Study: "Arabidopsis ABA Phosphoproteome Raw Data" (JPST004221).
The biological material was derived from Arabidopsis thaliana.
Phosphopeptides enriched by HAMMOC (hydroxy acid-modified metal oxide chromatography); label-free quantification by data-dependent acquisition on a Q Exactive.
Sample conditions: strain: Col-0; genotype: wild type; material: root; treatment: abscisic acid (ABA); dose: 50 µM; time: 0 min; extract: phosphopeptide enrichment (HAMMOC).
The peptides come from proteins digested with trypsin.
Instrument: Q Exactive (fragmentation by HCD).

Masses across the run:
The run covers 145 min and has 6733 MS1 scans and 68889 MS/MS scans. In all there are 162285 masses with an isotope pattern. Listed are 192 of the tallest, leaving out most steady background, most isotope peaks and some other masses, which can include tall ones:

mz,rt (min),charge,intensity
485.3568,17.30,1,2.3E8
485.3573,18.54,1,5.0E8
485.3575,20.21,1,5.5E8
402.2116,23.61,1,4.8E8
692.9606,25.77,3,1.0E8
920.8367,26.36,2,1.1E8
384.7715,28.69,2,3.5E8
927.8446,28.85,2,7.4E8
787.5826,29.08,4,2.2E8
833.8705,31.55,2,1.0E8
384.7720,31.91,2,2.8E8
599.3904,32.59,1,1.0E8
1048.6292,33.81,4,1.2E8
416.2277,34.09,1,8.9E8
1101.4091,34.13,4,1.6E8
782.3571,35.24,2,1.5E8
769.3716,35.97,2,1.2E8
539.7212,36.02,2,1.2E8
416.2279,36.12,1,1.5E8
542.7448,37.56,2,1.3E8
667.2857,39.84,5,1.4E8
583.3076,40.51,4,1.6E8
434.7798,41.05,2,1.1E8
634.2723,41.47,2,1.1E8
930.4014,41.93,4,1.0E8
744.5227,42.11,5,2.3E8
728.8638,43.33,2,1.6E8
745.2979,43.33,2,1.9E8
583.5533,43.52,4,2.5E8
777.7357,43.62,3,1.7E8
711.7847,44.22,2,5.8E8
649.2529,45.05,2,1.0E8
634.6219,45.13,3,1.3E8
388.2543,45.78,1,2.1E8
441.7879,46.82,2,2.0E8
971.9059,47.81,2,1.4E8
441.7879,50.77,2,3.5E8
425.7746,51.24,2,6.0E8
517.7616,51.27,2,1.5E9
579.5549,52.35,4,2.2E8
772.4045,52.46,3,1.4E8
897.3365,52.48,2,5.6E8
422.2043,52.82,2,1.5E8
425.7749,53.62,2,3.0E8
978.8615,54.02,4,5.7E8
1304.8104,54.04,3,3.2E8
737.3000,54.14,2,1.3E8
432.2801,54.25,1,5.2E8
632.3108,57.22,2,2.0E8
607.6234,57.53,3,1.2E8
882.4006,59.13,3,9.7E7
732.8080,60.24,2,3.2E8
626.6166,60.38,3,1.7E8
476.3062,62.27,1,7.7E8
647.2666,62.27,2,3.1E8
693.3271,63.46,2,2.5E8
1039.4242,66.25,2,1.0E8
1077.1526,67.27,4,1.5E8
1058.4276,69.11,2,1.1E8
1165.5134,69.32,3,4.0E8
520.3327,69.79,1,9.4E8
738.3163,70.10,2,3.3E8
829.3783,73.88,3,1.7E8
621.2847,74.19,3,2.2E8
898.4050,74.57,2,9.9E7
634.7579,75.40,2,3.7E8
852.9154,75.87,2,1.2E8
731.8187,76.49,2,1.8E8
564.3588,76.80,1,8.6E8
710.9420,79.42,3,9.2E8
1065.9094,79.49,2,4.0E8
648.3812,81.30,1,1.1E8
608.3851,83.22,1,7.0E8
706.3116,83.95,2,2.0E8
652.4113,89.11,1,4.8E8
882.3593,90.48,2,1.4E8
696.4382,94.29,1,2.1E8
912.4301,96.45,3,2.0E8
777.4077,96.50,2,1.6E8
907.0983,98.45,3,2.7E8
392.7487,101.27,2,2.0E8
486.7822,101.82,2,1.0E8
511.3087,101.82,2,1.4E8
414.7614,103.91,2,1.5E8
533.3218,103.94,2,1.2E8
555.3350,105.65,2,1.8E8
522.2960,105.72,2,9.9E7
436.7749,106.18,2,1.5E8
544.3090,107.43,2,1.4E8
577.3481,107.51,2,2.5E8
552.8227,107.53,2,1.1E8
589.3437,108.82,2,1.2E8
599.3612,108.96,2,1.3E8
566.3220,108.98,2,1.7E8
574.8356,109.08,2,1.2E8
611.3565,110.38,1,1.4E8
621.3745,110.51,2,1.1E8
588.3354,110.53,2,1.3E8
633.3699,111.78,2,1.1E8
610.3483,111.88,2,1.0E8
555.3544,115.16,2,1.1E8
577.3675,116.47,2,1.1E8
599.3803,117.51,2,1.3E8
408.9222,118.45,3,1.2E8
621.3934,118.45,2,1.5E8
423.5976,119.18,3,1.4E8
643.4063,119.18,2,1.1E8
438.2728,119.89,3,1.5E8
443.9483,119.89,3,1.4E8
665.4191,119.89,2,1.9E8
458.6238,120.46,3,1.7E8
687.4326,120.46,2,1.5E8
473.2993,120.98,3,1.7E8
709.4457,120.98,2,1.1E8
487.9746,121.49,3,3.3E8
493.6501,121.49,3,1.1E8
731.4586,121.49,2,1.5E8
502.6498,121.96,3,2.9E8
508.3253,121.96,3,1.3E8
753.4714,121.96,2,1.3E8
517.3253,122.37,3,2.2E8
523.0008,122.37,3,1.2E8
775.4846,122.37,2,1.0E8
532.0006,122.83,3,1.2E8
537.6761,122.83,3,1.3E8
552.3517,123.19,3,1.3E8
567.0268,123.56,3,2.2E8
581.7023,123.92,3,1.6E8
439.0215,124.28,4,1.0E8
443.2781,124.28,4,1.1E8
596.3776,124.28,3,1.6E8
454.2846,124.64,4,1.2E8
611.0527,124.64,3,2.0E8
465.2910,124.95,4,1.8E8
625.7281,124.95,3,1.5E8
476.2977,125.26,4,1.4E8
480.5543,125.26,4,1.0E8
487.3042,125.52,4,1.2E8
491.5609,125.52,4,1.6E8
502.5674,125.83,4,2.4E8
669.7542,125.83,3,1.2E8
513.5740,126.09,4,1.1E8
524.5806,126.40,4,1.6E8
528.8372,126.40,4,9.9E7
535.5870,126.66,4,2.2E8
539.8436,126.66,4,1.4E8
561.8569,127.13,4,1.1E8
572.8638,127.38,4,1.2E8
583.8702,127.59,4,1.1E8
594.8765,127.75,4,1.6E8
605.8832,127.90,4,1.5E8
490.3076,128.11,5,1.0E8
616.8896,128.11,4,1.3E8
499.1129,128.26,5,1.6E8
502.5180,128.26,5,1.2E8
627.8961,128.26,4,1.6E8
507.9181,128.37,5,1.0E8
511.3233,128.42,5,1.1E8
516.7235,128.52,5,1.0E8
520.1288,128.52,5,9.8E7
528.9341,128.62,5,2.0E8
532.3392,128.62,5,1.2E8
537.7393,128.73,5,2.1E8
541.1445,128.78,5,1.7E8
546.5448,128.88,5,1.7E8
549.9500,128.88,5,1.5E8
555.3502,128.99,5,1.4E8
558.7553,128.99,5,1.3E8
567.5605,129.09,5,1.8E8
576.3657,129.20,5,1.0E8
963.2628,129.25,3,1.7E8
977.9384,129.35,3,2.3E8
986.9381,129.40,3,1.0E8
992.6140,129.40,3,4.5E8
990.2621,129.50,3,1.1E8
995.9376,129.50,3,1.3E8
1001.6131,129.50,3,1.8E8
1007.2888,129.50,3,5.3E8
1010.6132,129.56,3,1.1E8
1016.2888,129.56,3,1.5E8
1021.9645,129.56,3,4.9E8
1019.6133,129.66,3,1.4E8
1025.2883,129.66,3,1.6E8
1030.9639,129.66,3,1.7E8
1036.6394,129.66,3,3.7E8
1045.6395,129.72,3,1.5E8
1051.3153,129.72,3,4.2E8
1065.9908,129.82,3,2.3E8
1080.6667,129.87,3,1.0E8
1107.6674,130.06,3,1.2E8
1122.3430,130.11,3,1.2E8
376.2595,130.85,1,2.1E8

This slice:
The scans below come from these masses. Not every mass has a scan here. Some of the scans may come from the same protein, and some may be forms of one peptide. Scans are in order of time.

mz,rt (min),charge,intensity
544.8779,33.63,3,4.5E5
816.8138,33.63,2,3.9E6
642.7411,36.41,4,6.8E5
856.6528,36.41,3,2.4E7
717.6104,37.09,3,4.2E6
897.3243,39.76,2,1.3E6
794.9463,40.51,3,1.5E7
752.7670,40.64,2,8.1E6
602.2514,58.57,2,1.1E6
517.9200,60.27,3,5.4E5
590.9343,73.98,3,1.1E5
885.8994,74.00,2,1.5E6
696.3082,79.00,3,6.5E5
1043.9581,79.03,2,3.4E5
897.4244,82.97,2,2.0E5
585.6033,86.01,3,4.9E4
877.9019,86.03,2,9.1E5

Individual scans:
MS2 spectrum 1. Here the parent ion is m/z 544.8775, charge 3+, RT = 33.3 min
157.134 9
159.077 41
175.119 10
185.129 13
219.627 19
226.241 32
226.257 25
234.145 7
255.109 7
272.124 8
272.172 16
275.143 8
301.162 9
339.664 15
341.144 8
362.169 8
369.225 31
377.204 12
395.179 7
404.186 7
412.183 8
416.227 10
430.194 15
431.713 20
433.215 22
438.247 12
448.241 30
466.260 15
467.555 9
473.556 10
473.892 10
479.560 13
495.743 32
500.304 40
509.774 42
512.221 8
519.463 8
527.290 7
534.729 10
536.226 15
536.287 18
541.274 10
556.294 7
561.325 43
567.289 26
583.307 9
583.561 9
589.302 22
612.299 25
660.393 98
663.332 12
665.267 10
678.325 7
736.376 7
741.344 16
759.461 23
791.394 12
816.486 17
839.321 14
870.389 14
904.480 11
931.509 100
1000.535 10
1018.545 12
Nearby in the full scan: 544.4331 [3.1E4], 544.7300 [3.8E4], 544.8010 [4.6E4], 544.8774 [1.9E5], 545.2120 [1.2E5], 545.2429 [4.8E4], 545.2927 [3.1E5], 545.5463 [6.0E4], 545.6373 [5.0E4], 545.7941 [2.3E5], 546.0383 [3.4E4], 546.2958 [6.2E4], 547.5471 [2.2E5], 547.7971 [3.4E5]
Candidate: KGIES[+79.9663]DEEES[+79.9663]PPR [0.99]
Peak labels: {"175.119": "y1", "272.172": "y2", "369.225": "y3", "536.226": "y4", "665.267": "y5", "839.321": "b7", "438.247": "y4-H3PO4", "219.627": "y4-H3PO4 2+", "567.289": "y5-H3PO4", "612.299": "b6-H3PO4", "741.344": "b7-H3PO4", "870.389": "b8-H3PO4", "512.221": "prec-H3PO4 3+"}

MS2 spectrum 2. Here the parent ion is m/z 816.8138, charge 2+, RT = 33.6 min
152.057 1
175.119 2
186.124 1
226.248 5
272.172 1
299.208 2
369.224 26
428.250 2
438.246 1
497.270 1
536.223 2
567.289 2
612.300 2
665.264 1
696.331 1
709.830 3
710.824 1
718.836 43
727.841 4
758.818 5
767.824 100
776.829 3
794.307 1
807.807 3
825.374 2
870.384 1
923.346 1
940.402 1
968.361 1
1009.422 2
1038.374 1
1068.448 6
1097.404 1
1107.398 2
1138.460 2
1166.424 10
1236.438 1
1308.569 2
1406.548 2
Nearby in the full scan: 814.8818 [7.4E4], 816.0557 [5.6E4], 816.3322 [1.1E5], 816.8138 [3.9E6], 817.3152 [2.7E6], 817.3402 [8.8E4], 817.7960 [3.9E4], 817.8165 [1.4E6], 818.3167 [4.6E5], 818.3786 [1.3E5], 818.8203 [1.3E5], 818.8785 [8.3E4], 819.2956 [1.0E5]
The same neutral mass as scan 1, in a different charge state and at about the same time. The peaks in common include scan 1's y1, y2, y3, y4 and y5.
Candidate: KGIES[+79.9663]DEEES[+79.9663]PPR [0.99]
Peak labels: {"175.119": "y1", "272.172": "y2", "369.224": "y3", "536.223": "y4", "665.264": "y5", "794.307": "y6", "923.346": "y7", "1038.374": "y8", "186.124": "b2", "299.208": "b3", "428.250": "b4", "968.361": "b8", "1097.404": "b9", "438.246": "y4-H3PO4", "567.289": "y5-H3PO4", "696.331": "y6-H3PO4", "825.374": "y7-H3PO4", "940.402": "y8-H3PO4", "1107.398": "y9-H3PO4", "1236.438": "y10-H3PO4", "1406.548": "y12-H3PO4", "497.270": "b5-H3PO4", "612.300": "b6-H3PO4", "870.384": "b8-H3PO4", "1166.424": "b10-H3PO4", "767.824": "prec-H3PO4 2+", "807.807": "prec-H2O 2+"}

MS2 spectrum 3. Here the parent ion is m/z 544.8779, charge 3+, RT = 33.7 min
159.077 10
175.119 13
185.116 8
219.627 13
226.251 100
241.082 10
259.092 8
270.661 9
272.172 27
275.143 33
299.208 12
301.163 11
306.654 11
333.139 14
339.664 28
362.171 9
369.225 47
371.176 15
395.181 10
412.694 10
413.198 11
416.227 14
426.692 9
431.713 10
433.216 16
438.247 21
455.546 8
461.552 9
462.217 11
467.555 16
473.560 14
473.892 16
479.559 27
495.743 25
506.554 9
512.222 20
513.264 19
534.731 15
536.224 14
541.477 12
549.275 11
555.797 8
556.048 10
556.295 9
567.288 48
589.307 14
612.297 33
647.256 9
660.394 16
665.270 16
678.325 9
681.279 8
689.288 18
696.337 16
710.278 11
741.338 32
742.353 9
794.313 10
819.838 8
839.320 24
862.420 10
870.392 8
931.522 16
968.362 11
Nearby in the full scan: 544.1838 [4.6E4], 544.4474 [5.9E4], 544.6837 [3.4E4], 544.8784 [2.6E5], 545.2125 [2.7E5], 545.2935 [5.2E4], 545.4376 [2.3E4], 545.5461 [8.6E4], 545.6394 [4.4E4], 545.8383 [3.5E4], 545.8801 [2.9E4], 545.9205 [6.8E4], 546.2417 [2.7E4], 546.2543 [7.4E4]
Same neutral mass as scan 2, in a different charge state and at about the same time. The peaks in common include scan 2's b3, b8, y1, y2, y3, y4, y5 and y6.
Candidate: KGIES[+79.9663]DEEES[+79.9663]PPR [0.99]
Peak labels: {"175.119": "y1", "272.172": "y2", "369.225": "y3", "185.116": "y3 2+", "536.224": "y4", "665.270": "y5", "333.139": "y5 2+", "794.313": "y6", "299.208": "b3", "710.278": "b6", "839.320": "b7", "968.362": "b8", "438.247": "y4-H3PO4", "219.627": "y4-H3PO4 2+", "567.288": "y5-H3PO4", "647.256": "y5-H2O", "696.337": "y6-H3PO4", "612.297": "b6-H3PO4", "306.654": "b6-H3PO4 2+", "741.338": "b7-H3PO4", "371.176": "b7-H3PO4 2+", "870.392": "b8-H3PO4", "512.222": "prec-H3PO4 3+", "241.082": "int EE-H2O", "259.092": "int EE"}

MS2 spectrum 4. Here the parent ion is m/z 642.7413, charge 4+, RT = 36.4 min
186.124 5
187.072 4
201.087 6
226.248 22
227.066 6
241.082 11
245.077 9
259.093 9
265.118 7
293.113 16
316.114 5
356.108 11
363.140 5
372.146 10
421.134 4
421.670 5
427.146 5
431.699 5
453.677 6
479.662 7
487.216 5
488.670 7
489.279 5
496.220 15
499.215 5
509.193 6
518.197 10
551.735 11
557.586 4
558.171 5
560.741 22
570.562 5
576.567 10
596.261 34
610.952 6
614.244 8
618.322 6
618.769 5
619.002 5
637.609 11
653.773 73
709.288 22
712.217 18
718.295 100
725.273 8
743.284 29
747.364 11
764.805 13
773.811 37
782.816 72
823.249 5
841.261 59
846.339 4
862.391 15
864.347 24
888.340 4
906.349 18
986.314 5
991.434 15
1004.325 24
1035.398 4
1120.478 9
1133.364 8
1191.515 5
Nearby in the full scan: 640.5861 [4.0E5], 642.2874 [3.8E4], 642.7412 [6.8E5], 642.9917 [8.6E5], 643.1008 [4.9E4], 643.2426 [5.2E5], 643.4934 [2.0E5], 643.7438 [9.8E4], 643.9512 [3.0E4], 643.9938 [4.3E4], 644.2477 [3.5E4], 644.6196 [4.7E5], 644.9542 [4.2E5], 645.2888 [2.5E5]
Candidate: GKDS[+79.9663]EDEYEEDAEEDEEERGK [0.99]
Peak labels: {"489.279": "y4", "618.322": "y5", "747.364": "y6", "862.391": "y7", "431.699": "y7 2+", "991.434": "y8", "496.220": "y8 2+", "1120.478": "y9", "560.741": "y9 2+", "1191.515": "y10", "596.261": "y10 2+", "653.773": "y11 2+", "718.295": "y12 2+", "782.816": "y13 2+", "864.347": "y14 2+", "576.567": "y14 3+", "186.124": "b2", "712.217": "b6", "841.261": "b7", "421.134": "b7 2+", "1004.325": "b8", "1133.364": "b9", "487.216": "y8-H2O 2+", "551.735": "y9-H2O 2+", "709.288": "y12-H2O 2+", "773.811": "y13-H2O 2+", "499.215": "b5-H3PO4", "614.244": "b6-H3PO4", "743.284": "b7-H3PO4", "823.249": "b7-H2O", "372.146": "b7-H3PO4 2+", "906.349": "b8-H3PO4", "986.314": "b8-H2O", "453.677": "b8-H3PO4 2+", "1035.398": "b9-H3PO4", "518.197": "b9-H3PO4 2+", "187.072": "int DA", "201.087": "int AE", "227.066": "int ED-H2O", "241.082": "int EE-H2O", "245.077": "int ED", "259.093": "int EE", "265.118": "int EY-CO", "293.113": "int EY", "316.114": "int EDA"}

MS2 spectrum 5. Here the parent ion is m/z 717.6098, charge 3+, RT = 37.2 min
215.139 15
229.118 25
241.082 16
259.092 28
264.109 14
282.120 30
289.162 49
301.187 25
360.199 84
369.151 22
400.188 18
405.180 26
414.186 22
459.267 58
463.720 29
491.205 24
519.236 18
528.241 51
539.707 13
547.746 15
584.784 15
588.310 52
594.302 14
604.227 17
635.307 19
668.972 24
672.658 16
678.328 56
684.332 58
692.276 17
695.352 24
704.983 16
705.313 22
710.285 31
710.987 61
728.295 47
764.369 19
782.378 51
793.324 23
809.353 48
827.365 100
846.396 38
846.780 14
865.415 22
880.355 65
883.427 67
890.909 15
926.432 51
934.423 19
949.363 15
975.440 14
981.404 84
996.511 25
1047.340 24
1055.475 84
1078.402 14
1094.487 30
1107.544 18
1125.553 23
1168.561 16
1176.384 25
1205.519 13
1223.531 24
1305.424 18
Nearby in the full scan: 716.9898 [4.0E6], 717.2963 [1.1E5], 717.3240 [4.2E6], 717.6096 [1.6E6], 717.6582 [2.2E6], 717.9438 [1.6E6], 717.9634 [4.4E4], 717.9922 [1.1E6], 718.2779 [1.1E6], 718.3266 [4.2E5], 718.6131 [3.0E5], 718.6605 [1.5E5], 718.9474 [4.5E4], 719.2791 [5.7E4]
Candidate: SNRYS[+79.9663]DEDEEEEEVAGGR [0.55]; alternatively S[+79.9663]NRYSDEDEEEEEVAGGR [0.35]
These differ only in where the modification sits.
Peak labels for the first candidate: {"289.162": "y3", "360.199": "y4", "459.267": "y5", "588.310": "y6", "846.396": "y8", "975.440": "y9", "1047.340": "b8", "1176.384": "b9", "1305.424": "b10", "846.780": "b13 2+", "949.363": "b8-H3PO4", "1078.402": "b9-H3PO4", "539.707": "b9-H3PO4 2+", "604.227": "b10-H3PO4 2+"}

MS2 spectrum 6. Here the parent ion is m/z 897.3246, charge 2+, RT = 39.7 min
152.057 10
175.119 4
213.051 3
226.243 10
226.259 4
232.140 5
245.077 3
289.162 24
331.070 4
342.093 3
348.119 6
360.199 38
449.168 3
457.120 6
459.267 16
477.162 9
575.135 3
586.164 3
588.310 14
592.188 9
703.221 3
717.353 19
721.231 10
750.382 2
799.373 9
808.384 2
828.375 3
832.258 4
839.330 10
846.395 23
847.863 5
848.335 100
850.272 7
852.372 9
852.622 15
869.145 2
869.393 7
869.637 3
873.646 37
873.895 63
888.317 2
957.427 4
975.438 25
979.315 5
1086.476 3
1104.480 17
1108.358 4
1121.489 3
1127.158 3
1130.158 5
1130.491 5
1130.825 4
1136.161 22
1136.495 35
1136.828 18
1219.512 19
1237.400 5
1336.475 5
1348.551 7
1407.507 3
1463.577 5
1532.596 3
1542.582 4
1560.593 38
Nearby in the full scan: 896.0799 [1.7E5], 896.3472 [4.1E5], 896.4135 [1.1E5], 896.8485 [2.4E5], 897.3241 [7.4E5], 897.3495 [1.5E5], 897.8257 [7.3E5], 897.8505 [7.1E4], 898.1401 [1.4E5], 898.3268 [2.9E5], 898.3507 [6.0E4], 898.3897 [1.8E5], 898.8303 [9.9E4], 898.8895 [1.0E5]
Candidate: YS[+79.9663]DEDEEEEEVAGGR [0.99]
Peak labels: {"175.119": "y1", "232.140": "y2", "289.162": "y3", "360.199": "y4", "459.267": "y5", "588.310": "y6", "717.353": "y7", "846.395": "y8", "975.438": "y9", "1104.480": "y10", "1219.512": "y11", "1348.551": "y12", "1463.577": "y13", "331.070": "b2", "575.135": "b4", "957.427": "y9-H2O", "1086.476": "y10-H2O", "1532.596": "y14-H3PO4", "348.119": "b3-H3PO4", "477.162": "b4-H3PO4", "592.188": "b5-H3PO4", "721.231": "b6-H3PO4", "850.272": "b7-H3PO4", "979.315": "b8-H3PO4", "1108.358": "b9-H3PO4", "1237.400": "b10-H3PO4", "1336.475": "b11-H3PO4", "1407.507": "b12-H3PO4", "848.335": "prec-H3PO4 2+", "888.317": "prec-H2O 2+", "245.077": "int DE"}

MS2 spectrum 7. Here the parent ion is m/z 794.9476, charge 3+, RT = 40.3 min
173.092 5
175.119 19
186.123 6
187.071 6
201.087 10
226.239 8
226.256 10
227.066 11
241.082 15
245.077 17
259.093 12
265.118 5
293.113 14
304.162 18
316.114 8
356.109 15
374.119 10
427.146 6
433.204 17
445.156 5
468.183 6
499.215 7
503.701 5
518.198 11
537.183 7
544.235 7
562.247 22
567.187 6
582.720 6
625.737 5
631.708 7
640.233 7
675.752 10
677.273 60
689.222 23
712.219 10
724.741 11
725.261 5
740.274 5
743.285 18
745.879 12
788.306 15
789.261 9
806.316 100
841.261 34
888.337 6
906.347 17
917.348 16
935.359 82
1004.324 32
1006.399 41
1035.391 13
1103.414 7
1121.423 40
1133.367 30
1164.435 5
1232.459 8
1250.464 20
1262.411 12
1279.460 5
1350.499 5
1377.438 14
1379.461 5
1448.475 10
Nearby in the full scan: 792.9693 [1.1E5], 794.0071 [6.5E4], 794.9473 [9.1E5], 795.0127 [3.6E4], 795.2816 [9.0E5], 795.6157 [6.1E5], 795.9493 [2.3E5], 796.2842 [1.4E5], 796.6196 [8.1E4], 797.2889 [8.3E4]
Against scan 4, this peptide measures about 185.12 Da lighter. Shared peaks include scan 4's b2, b6, b7, b8 and b9. Moved by the same mass: scan 4's y4 to 304.162 (y2 here), y5 to 433.204 (y3 here), y6 to 562.247 (y4 here), y7 to 677.273 (y5 here), y8 to 806.316 (y6 here).
Candidate: GKDS[+79.9663]EDEYEEDAEEDEEER [0.99]
Peak labels: {"175.119": "y1", "304.162": "y2", "433.204": "y3", "562.247": "y4", "677.273": "y5", "806.316": "y6", "935.359": "y7", "468.183": "y7 2+", "1006.399": "y8", "503.701": "y8 2+", "1121.423": "y9", "1250.464": "y10", "625.737": "y10 2+", "186.123": "b2", "712.219": "b6", "841.261": "b7", "1004.324": "b8", "1133.367": "b9", "567.187": "b9 2+", "1262.411": "b10", "631.708": "b10 2+", "1377.438": "b11", "689.222": "b11 2+", "1448.475": "b12", "724.741": "b12 2+", "789.261": "b13 2+", "544.235": "y4-H2O", "788.306": "y6-H2O", "917.348": "y7-H2O", "1103.414": "y9-H2O", "1232.459": "y10-H2O", "499.215": "b5-H3PO4", "743.285": "b7-H3PO4", "906.347": "b8-H3PO4", "1035.391": "b9-H3PO4", "518.198": "b9-H3PO4 2+", "1164.435": "b10-H3PO4", "582.720": "b10-H3PO4 2+", "1279.460": "b11-H3PO4", "640.233": "b11-H3PO4 2+", "1350.499": "b12-H3PO4", "675.752": "b12-H3PO4 2+", "740.274": "b13-H3PO4 2+", "173.092": "int AE-CO", "187.071": "int DA", "201.087": "int AE", "227.066": "int ED-H2O", "241.082": "int EE-H2O", "245.077": "int ED", "259.093": "int EE", "265.118": "int EY-CO", "293.113": "int EY", "316.114": "int EDA", "356.109": "int EDE-H2O", "374.119": "int EDE", "445.156": "int EEDA", "537.183": "int EDEY"}

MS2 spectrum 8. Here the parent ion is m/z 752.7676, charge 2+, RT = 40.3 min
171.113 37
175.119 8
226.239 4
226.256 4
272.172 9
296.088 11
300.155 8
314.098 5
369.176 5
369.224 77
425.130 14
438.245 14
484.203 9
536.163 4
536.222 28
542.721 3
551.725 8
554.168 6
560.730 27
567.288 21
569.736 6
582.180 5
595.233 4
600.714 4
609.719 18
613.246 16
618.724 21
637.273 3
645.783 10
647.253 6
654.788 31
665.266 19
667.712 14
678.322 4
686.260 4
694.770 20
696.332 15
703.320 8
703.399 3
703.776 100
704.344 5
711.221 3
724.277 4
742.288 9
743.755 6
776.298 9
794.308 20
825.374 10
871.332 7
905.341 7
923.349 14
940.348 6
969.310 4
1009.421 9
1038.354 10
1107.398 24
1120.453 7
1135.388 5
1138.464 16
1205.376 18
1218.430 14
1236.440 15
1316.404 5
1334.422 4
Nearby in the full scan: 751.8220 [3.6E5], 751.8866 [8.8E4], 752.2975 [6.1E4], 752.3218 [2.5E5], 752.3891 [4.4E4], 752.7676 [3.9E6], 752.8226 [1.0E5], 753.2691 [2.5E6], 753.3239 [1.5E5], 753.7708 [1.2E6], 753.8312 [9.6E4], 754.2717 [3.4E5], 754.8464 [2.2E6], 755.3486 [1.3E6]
Relative to scan 1, the neutral mass is about 128.09 Da lighter. The peaks in common include scan 1's y1, y2, y3, y4 and y5. Moved by the same mass: that scan's b7 to 711.221 (b6 here).
Candidate: GIES[+79.9663]DEEES[+79.9663]PPR [0.99]
Peak labels: {"175.119": "y1", "272.172": "y2", "369.224": "y3", "536.222": "y4", "665.266": "y5", "794.308": "y6", "923.349": "y7", "1205.376": "y9", "1334.422": "y10", "667.712": "y10 2+", "171.113": "b2", "300.155": "b3", "582.180": "b5", "711.221": "b6", "969.310": "b8", "438.245": "y4-H3PO4", "567.288": "y5-H3PO4", "647.253": "y5-H2O", "696.332": "y6-H3PO4", "776.298": "y6-H2O", "825.374": "y7-H3PO4", "905.341": "y7-H2O", "1107.398": "y9-H3PO4", "1236.440": "y10-H3PO4", "1316.404": "y10-H2O", "618.724": "y10-H3PO4 2+", "369.176": "b4-H3PO4", "484.203": "b5-H3PO4", "613.246": "b6-H3PO4", "742.288": "b7-H3PO4", "871.332": "b8-H3PO4", "1135.388": "b10-H3PO4", "703.776": "prec-H3PO4 2+", "743.755": "prec-H2O 2+"}

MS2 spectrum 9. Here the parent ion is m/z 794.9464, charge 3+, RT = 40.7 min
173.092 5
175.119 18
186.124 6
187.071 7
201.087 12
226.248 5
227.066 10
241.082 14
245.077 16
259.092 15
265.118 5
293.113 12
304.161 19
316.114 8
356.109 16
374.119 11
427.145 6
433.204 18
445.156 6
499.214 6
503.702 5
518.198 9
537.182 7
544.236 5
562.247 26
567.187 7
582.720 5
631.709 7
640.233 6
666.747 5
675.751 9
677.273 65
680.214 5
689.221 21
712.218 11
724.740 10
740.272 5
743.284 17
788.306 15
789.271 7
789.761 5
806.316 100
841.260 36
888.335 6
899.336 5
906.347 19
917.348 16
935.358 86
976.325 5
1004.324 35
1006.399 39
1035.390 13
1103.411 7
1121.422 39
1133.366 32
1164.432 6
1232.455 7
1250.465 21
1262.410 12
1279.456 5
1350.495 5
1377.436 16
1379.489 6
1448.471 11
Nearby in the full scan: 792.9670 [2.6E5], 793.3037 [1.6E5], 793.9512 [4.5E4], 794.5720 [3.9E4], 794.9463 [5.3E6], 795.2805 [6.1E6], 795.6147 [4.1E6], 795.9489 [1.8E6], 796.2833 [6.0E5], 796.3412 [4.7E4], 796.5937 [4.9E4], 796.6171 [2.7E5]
Same precursor as scan 7 and at about the same time. The peaks in common include scan 7's y4, y5, y6, y7, y8, y8 2+, y9 and y10.
Candidate: GKDS[+79.9663]EDEYEEDAEEDEEER [0.99]
Peak labels: {"175.119": "y1", "304.161": "y2", "433.204": "y3", "562.247": "y4", "677.273": "y5", "806.316": "y6", "935.358": "y7", "1006.399": "y8", "503.702": "y8 2+", "1121.422": "y9", "1250.465": "y10", "186.124": "b2", "712.218": "b6", "841.260": "b7", "1004.324": "b8", "1133.366": "b9", "567.187": "b9 2+", "1262.410": "b10", "631.709": "b10 2+", "1377.436": "b11", "689.221": "b11 2+", "1448.471": "b12", "724.740": "b12 2+", "544.236": "y4-H2O", "788.306": "y6-H2O", "917.348": "y7-H2O", "1103.411": "y9-H2O", "1232.455": "y10-H2O", "499.214": "b5-H3PO4", "743.284": "b7-H3PO4", "906.347": "b8-H3PO4", "1035.390": "b9-H3PO4", "518.198": "b9-H3PO4 2+", "1164.432": "b10-H3PO4", "582.720": "b10-H3PO4 2+", "1279.456": "b11-H3PO4", "640.233": "b11-H3PO4 2+", "680.214": "b11-H2O 2+", "1350.495": "b12-H3PO4", "675.751": "b12-H3PO4 2+", "740.272": "b13-H3PO4 2+", "976.325": "a8", "173.092": "int AE-CO", "187.071": "int DA", "201.087": "int AE", "227.066": "int ED-H2O", "241.082": "int EE-H2O", "245.077": "int ED", "259.092": "int EE", "265.118": "int EY-CO", "293.113": "int EY", "316.114": "int EDA", "356.109": "int EDE-H2O", "374.119": "int EDE", "445.156": "int EEDA", "537.182": "int EDEY"}

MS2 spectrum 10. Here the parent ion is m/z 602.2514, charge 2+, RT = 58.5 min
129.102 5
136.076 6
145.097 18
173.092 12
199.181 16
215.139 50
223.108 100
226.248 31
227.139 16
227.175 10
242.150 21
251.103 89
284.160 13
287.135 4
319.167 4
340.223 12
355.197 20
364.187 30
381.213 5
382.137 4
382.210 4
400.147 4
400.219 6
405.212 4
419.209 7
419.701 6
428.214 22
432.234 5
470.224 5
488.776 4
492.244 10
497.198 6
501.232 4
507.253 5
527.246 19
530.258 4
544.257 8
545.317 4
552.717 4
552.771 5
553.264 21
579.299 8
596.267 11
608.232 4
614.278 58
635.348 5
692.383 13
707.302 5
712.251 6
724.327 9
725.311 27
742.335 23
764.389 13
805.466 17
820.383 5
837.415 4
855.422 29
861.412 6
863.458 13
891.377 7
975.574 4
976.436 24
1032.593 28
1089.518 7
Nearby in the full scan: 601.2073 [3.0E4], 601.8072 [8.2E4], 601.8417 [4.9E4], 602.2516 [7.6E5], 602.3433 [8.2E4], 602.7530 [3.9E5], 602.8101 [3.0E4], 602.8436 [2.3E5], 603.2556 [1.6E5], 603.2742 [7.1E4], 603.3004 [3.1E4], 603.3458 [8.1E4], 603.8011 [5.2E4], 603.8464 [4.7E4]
Candidate: SYLQSGDAS[+79.9663]PV [0.99]
Peak labels: {"215.139": "y2", "382.137": "y3", "712.251": "y7", "251.103": "b2", "364.187": "b3", "492.244": "b4", "284.160": "y3-H3PO4", "355.197": "y4-H3PO4", "470.224": "y5-H3PO4", "527.246": "y6-H3PO4", "614.278": "y7-H3PO4", "742.335": "y8-H3PO4", "855.422": "y9-H3PO4", "891.377": "b9-H3PO4", "223.108": "a2", "553.264": "prec-H3PO4 2+", "242.150": "int LQ", "405.212": "int YLQ", "136.076": "Y immonium"}

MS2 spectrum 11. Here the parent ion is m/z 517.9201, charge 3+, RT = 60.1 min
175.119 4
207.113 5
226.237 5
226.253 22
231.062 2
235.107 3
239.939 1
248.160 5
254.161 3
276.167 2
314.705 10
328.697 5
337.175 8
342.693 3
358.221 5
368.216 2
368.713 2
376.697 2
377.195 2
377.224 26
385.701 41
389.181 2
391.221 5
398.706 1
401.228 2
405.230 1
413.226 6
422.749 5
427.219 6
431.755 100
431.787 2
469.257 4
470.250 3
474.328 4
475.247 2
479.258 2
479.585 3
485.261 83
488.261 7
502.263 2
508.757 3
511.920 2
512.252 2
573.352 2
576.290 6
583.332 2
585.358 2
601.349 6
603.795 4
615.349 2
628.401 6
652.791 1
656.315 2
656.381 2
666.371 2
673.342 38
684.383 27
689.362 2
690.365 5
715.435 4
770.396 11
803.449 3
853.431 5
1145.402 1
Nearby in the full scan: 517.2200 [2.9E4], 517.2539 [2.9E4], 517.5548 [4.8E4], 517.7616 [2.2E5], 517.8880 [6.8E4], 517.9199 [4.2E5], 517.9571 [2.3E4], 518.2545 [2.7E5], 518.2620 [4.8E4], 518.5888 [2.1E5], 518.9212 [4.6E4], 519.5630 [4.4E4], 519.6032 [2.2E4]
Candidate: RPFSIT[+79.9663]PPYHTR [0.99]
Peak labels: {"175.119": "y1", "276.167": "y2", "413.226": "y3", "576.290": "y4", "673.342": "y5", "337.175": "y5 2+", "770.396": "y6", "385.701": "y6 2+", "254.161": "b2", "401.228": "b3", "488.261": "b4", "601.349": "b5", "656.315": "y5-NH3", "376.697": "y6-H2O 2+", "853.431": "y7-H3PO4", "427.219": "y7-H3PO4 2+", "470.250": "b4-H2O", "583.332": "b5-H2O", "684.383": "b6-H3PO4", "342.693": "b6-H3PO4 2+", "391.221": "b7-H3PO4 2+", "573.352": "a5", "485.261": "prec-H3PO4 3+", "511.920": "prec-H2O 3+", "207.113": "int FS-CO", "235.107": "int FS", "512.252": "prec-H2O 3+ iso1"}

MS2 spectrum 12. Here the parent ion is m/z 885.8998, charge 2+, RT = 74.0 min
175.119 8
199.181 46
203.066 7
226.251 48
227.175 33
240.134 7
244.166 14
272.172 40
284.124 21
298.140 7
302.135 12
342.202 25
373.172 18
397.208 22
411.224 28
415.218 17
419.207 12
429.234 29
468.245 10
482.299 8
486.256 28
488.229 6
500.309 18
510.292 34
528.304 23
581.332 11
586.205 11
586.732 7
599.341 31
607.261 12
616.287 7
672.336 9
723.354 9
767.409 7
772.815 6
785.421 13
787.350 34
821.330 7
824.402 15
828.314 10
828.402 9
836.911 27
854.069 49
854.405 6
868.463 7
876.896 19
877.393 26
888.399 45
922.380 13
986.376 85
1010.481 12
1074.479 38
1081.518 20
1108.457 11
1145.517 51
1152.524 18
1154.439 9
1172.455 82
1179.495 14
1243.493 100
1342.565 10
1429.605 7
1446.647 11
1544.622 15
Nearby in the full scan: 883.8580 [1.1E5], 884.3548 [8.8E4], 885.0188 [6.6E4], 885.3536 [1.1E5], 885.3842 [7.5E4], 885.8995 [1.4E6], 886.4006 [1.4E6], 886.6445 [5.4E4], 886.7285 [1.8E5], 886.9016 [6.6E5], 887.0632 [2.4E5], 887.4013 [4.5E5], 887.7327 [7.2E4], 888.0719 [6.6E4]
Candidate: LIDSVAWTGNQS[+79.9663]M[+15.9949]PR [0.99]
Peak labels: {"175.119": "y1", "272.172": "y2", "419.207": "y3", "586.205": "y4", "828.314": "y6", "986.376": "y8", "1172.455": "y9", "586.732": "y9 2+", "1243.493": "y10", "1342.565": "y11", "1429.605": "y12", "1544.622": "y13", "772.815": "y13 2+", "227.175": "b2", "342.202": "b3", "429.234": "b4", "528.304": "b5", "599.341": "b6", "785.421": "b7", "488.229": "y4-H3PO4", "616.287": "y5-H3PO4", "787.350": "y7-H3PO4", "821.330": "y7-CH4SO", "888.399": "y8-H3PO4", "922.380": "y8-CH4SO", "1074.479": "y9-H3PO4", "1108.457": "y9-CH4SO", "1154.439": "y9-H2O", "1145.517": "y10-H3PO4", "1179.495": "y10-CH4SO", "1446.647": "y13-H3PO4", "411.224": "b4-H2O", "510.292": "b5-H2O", "581.332": "b6-H2O", "767.409": "b7-H2O", "868.463": "b8-H2O", "199.181": "a2", "500.309": "a5", "836.911": "prec-H3PO4 2+", "876.896": "prec-H2O 2+", "877.393": "prec-NH3 2+", "203.066": "int DS", "284.124": "int DSV-H2O", "302.135": "int DSV", "373.172": "int DSVA", "415.218": "int IDSV"}

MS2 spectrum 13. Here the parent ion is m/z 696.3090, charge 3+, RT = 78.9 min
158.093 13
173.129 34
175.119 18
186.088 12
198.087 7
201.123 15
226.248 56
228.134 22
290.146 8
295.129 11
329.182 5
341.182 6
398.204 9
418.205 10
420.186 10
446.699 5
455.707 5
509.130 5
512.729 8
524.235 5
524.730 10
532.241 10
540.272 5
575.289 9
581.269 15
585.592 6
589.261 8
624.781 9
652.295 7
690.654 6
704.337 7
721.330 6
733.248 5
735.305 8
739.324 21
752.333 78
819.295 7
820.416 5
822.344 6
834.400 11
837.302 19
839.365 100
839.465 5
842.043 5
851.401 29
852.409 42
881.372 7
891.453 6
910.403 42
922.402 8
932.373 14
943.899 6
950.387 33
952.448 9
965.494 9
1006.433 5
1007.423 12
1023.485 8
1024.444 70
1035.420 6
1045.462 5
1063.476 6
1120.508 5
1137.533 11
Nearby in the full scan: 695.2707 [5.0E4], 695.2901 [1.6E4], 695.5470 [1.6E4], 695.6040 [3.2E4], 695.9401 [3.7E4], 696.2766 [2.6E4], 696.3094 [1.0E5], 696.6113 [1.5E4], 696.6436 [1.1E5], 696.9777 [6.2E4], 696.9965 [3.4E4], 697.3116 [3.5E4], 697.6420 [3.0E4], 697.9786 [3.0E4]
Candidate: SIQS[+79.9663]PDEIINASGNYQDR [0.99]
Peak labels: {"175.119": "y1", "290.146": "y2", "418.205": "y3", "581.269": "y4", "752.333": "y6", "839.365": "y7", "420.186": "y7 2+", "910.403": "y8", "455.707": "y8 2+", "1024.444": "y9", "512.729": "y9 2+", "1137.533": "y10", "943.899": "y16 2+", "201.123": "b2", "329.182": "b3", "837.302": "b7", "950.387": "b8", "1063.476": "b9", "158.093": "y1-NH3", "735.305": "y6-NH3", "822.344": "y7-NH3", "446.699": "y8-H2O 2+", "1006.433": "y9-H2O", "1007.423": "y9-NH3", "1120.508": "y10-NH3", "398.204": "b4-H3PO4", "739.324": "b7-H3PO4", "819.295": "b7-H2O", "852.409": "b8-H3PO4", "932.373": "b8-H2O", "965.494": "b9-H3PO4", "1045.462": "b9-H2O", "173.129": "a2", "186.088": "int NA", "228.134": "int IN", "509.130": "int S[+79.9663]PDE"}

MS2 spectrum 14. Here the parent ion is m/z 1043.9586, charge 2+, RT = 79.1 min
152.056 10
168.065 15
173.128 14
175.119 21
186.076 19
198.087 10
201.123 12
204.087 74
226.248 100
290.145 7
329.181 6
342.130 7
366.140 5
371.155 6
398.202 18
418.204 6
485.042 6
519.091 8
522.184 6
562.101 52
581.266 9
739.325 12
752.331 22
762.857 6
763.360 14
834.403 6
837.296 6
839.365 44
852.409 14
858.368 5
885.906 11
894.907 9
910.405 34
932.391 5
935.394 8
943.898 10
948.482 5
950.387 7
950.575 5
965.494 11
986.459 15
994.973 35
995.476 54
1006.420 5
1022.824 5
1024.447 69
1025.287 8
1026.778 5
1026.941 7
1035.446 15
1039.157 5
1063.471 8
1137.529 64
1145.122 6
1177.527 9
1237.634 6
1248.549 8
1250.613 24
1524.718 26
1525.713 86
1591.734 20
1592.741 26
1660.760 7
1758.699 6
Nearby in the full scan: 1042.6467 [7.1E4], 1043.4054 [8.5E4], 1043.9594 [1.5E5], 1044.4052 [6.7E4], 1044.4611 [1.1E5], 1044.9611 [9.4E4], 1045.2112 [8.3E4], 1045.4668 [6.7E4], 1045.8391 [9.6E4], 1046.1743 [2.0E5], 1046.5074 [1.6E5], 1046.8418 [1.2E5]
The same neutral mass as scan 13, at another charge and at about the same time. Shared peaks include scan 13's y3, y4, y6, y7, y8, y9, y10 and y16 2+.
Candidate: SIQS[+79.9663]PDEIINASGNYQDR [0.99]
Peak labels: {"175.119": "y1", "290.145": "y2", "418.204": "y3", "581.266": "y4", "752.331": "y6", "839.365": "y7", "910.405": "y8", "1024.447": "y9", "1137.529": "y10", "1250.613": "y11", "1591.734": "y14", "943.898": "y16 2+", "201.123": "b2", "329.181": "b3", "837.296": "b7", "950.387": "b8", "1063.471": "b9", "1248.549": "b11", "1660.760": "y15-H3PO4", "894.907": "y16-H3PO4 2+", "935.394": "y16-NH3 2+", "398.202": "b4-H3PO4", "739.325": "b7-H3PO4", "852.409": "b8-H3PO4", "965.494": "b9-H3PO4", "173.128": "a2", "994.973": "prec-H3PO4 2+", "1035.446": "prec-NH3 2+", "342.130": "int PDE", "995.476": "prec-H3PO4 2+ iso1", "1592.741": "y14 iso1"}

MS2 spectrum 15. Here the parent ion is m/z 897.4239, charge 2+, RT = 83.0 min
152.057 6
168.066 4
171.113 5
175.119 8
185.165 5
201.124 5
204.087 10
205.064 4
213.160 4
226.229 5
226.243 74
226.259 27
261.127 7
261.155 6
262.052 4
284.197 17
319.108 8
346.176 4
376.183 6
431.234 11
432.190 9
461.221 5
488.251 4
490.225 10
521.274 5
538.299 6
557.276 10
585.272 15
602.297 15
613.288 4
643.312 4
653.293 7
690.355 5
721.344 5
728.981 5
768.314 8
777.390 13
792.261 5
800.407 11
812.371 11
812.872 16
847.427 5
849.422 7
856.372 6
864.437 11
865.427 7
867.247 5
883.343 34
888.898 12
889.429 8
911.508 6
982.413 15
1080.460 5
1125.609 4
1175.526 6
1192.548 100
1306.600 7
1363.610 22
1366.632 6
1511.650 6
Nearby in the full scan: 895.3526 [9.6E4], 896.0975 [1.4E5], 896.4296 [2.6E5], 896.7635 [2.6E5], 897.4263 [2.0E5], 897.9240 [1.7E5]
Candidate: GILM[+15.9949]GNPLVDDYNDNK [0.99]
Peak labels: {"261.155": "y2", "376.183": "y3", "490.225": "y4", "653.293": "y5", "768.314": "y6", "883.343": "y7", "982.413": "y8", "1192.548": "y10", "1306.600": "y11", "1363.610": "y12", "812.371": "y14 2+", "171.113": "b2", "284.197": "b3", "431.234": "b4", "488.251": "b5", "602.297": "b6", "911.508": "b9", "1175.526": "y10-NH3", "538.299": "b6-CH4SO", "585.272": "b6-NH3", "865.427": "prec-CH4SO 2+", "185.165": "int LV-CO", "205.064": "int M[+15.9949]G", "213.160": "int LV", "261.127": "int LM[+15.9949]", "319.108": "int M[+15.9949]GN", "432.190": "int LM[+15.9949]GN", "812.872": "y14 2+ iso1"}

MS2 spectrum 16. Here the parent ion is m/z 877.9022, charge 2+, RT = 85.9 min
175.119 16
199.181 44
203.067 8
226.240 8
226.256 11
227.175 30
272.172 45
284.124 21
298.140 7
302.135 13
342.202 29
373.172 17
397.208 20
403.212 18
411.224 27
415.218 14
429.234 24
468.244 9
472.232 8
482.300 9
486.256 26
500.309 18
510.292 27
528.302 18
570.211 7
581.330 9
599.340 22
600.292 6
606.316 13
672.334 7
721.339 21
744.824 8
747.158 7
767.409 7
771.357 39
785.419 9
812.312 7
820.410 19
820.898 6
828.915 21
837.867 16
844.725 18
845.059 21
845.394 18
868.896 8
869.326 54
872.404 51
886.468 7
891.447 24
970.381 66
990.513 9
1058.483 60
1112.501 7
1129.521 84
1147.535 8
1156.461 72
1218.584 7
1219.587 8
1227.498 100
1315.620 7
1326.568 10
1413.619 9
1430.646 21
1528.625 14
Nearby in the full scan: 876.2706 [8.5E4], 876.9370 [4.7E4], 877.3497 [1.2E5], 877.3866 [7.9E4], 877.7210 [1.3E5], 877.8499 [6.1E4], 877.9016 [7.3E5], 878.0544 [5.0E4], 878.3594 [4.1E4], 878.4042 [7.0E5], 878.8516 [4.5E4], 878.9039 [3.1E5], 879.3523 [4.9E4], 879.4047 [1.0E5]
Compared with scan 12, the neutral mass is about 16.00 Da lighter. Recurring here: that scan's b2, b3, b4, b5, b6, b7, y1 and y2. Shifted by that mass: that scan's y3 to 403.212, y4 to 570.211, y6 to 812.312, y8 to 970.381, y9 to 1156.461.
Candidate: LIDSVAWTGNQS[+79.9663]MPR [0.99]
Peak labels: {"175.119": "y1", "272.172": "y2", "403.212": "y3", "570.211": "y4", "812.312": "y6", "869.326": "y7", "970.381": "y8", "1156.461": "y9", "1227.498": "y10", "1326.568": "y11", "1528.625": "y13", "227.175": "b2", "342.202": "b3", "429.234": "b4", "528.302": "b5", "599.340": "b6", "785.419": "b7", "886.468": "b8", "472.232": "y4-H3PO4", "600.292": "y5-H3PO4", "771.357": "y7-H3PO4", "872.404": "y8-H3PO4", "1058.483": "y9-H3PO4", "1129.521": "y10-H3PO4", "1315.620": "y12-H3PO4", "1430.646": "y13-H3PO4", "411.224": "b4-H2O", "510.292": "b5-H2O", "581.330": "b6-H2O", "767.409": "b7-H2O", "199.181": "a2", "500.309": "a5", "828.915": "prec-H3PO4 2+", "868.896": "prec-H2O 2+", "203.067": "int DS", "284.124": "int DSV-H2O", "302.135": "int DSV", "373.172": "int DSVA", "415.218": "int IDSV"}

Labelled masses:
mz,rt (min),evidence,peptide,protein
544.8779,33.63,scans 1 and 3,KGIES[+79.9663]DEEES[+79.9663]PPR,VIP4
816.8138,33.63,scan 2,KGIES[+79.9663]DEEES[+79.9663]PPR,VIP4
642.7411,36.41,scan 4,GKDS[+79.9663]EDEYEEDAEEDEEERGK,VIP4
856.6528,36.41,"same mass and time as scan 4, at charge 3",GKDS[+79.9663]EDEYEEDAEEDEEERGK,VIP4
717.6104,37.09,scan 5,SNRYS[+79.9663]DEDEEEEEVAGGR (site uncertain),VIP4
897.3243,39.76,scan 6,YS[+79.9663]DEDEEEEEVAGGR,VIP4
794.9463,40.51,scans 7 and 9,GKDS[+79.9663]EDEYEEDAEEDEEER,VIP4
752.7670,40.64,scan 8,GIES[+79.9663]DEEES[+79.9663]PPR,VIP4
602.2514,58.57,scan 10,SYLQSGDAS[+79.9663]PV,ATL15
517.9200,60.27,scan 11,RPFSIT[+79.9663]PPYHTR,ATL15
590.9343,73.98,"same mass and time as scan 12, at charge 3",LIDSVAWTGNQS[+79.9663]M[+15.9949]PR,ATL15
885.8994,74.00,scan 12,LIDSVAWTGNQS[+79.9663]M[+15.9949]PR,ATL15
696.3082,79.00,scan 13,SIQS[+79.9663]PDEIINASGNYQDR,ATL15
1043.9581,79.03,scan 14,SIQS[+79.9663]PDEIINASGNYQDR,ATL15
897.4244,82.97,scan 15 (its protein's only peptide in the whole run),GILM[+15.9949]GNPLVDDYNDNK,SCPL28 (rests on one peptide)
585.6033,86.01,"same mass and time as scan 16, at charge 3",LIDSVAWTGNQS[+79.9663]MPR,ATL15
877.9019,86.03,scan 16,LIDSVAWTGNQS[+79.9663]MPR,ATL15

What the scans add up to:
- Scans 1, 2, 3, 4, 5, 6, 7, 8 and 9: 6 peptides of Protein LEO1 homolog (VIP4, Q9FNQ0). These scans cover residues 545-583 and 596-608 of its 625 residues.
- Scans 10, 11, 12, 13, 14 and 16: 4 peptides of E3 ubiquitin-protein ligase ATL15 (ATL15, Q9SK92). These scans cover residues 206-220, 313-342 and 371-381 of its 381 residues.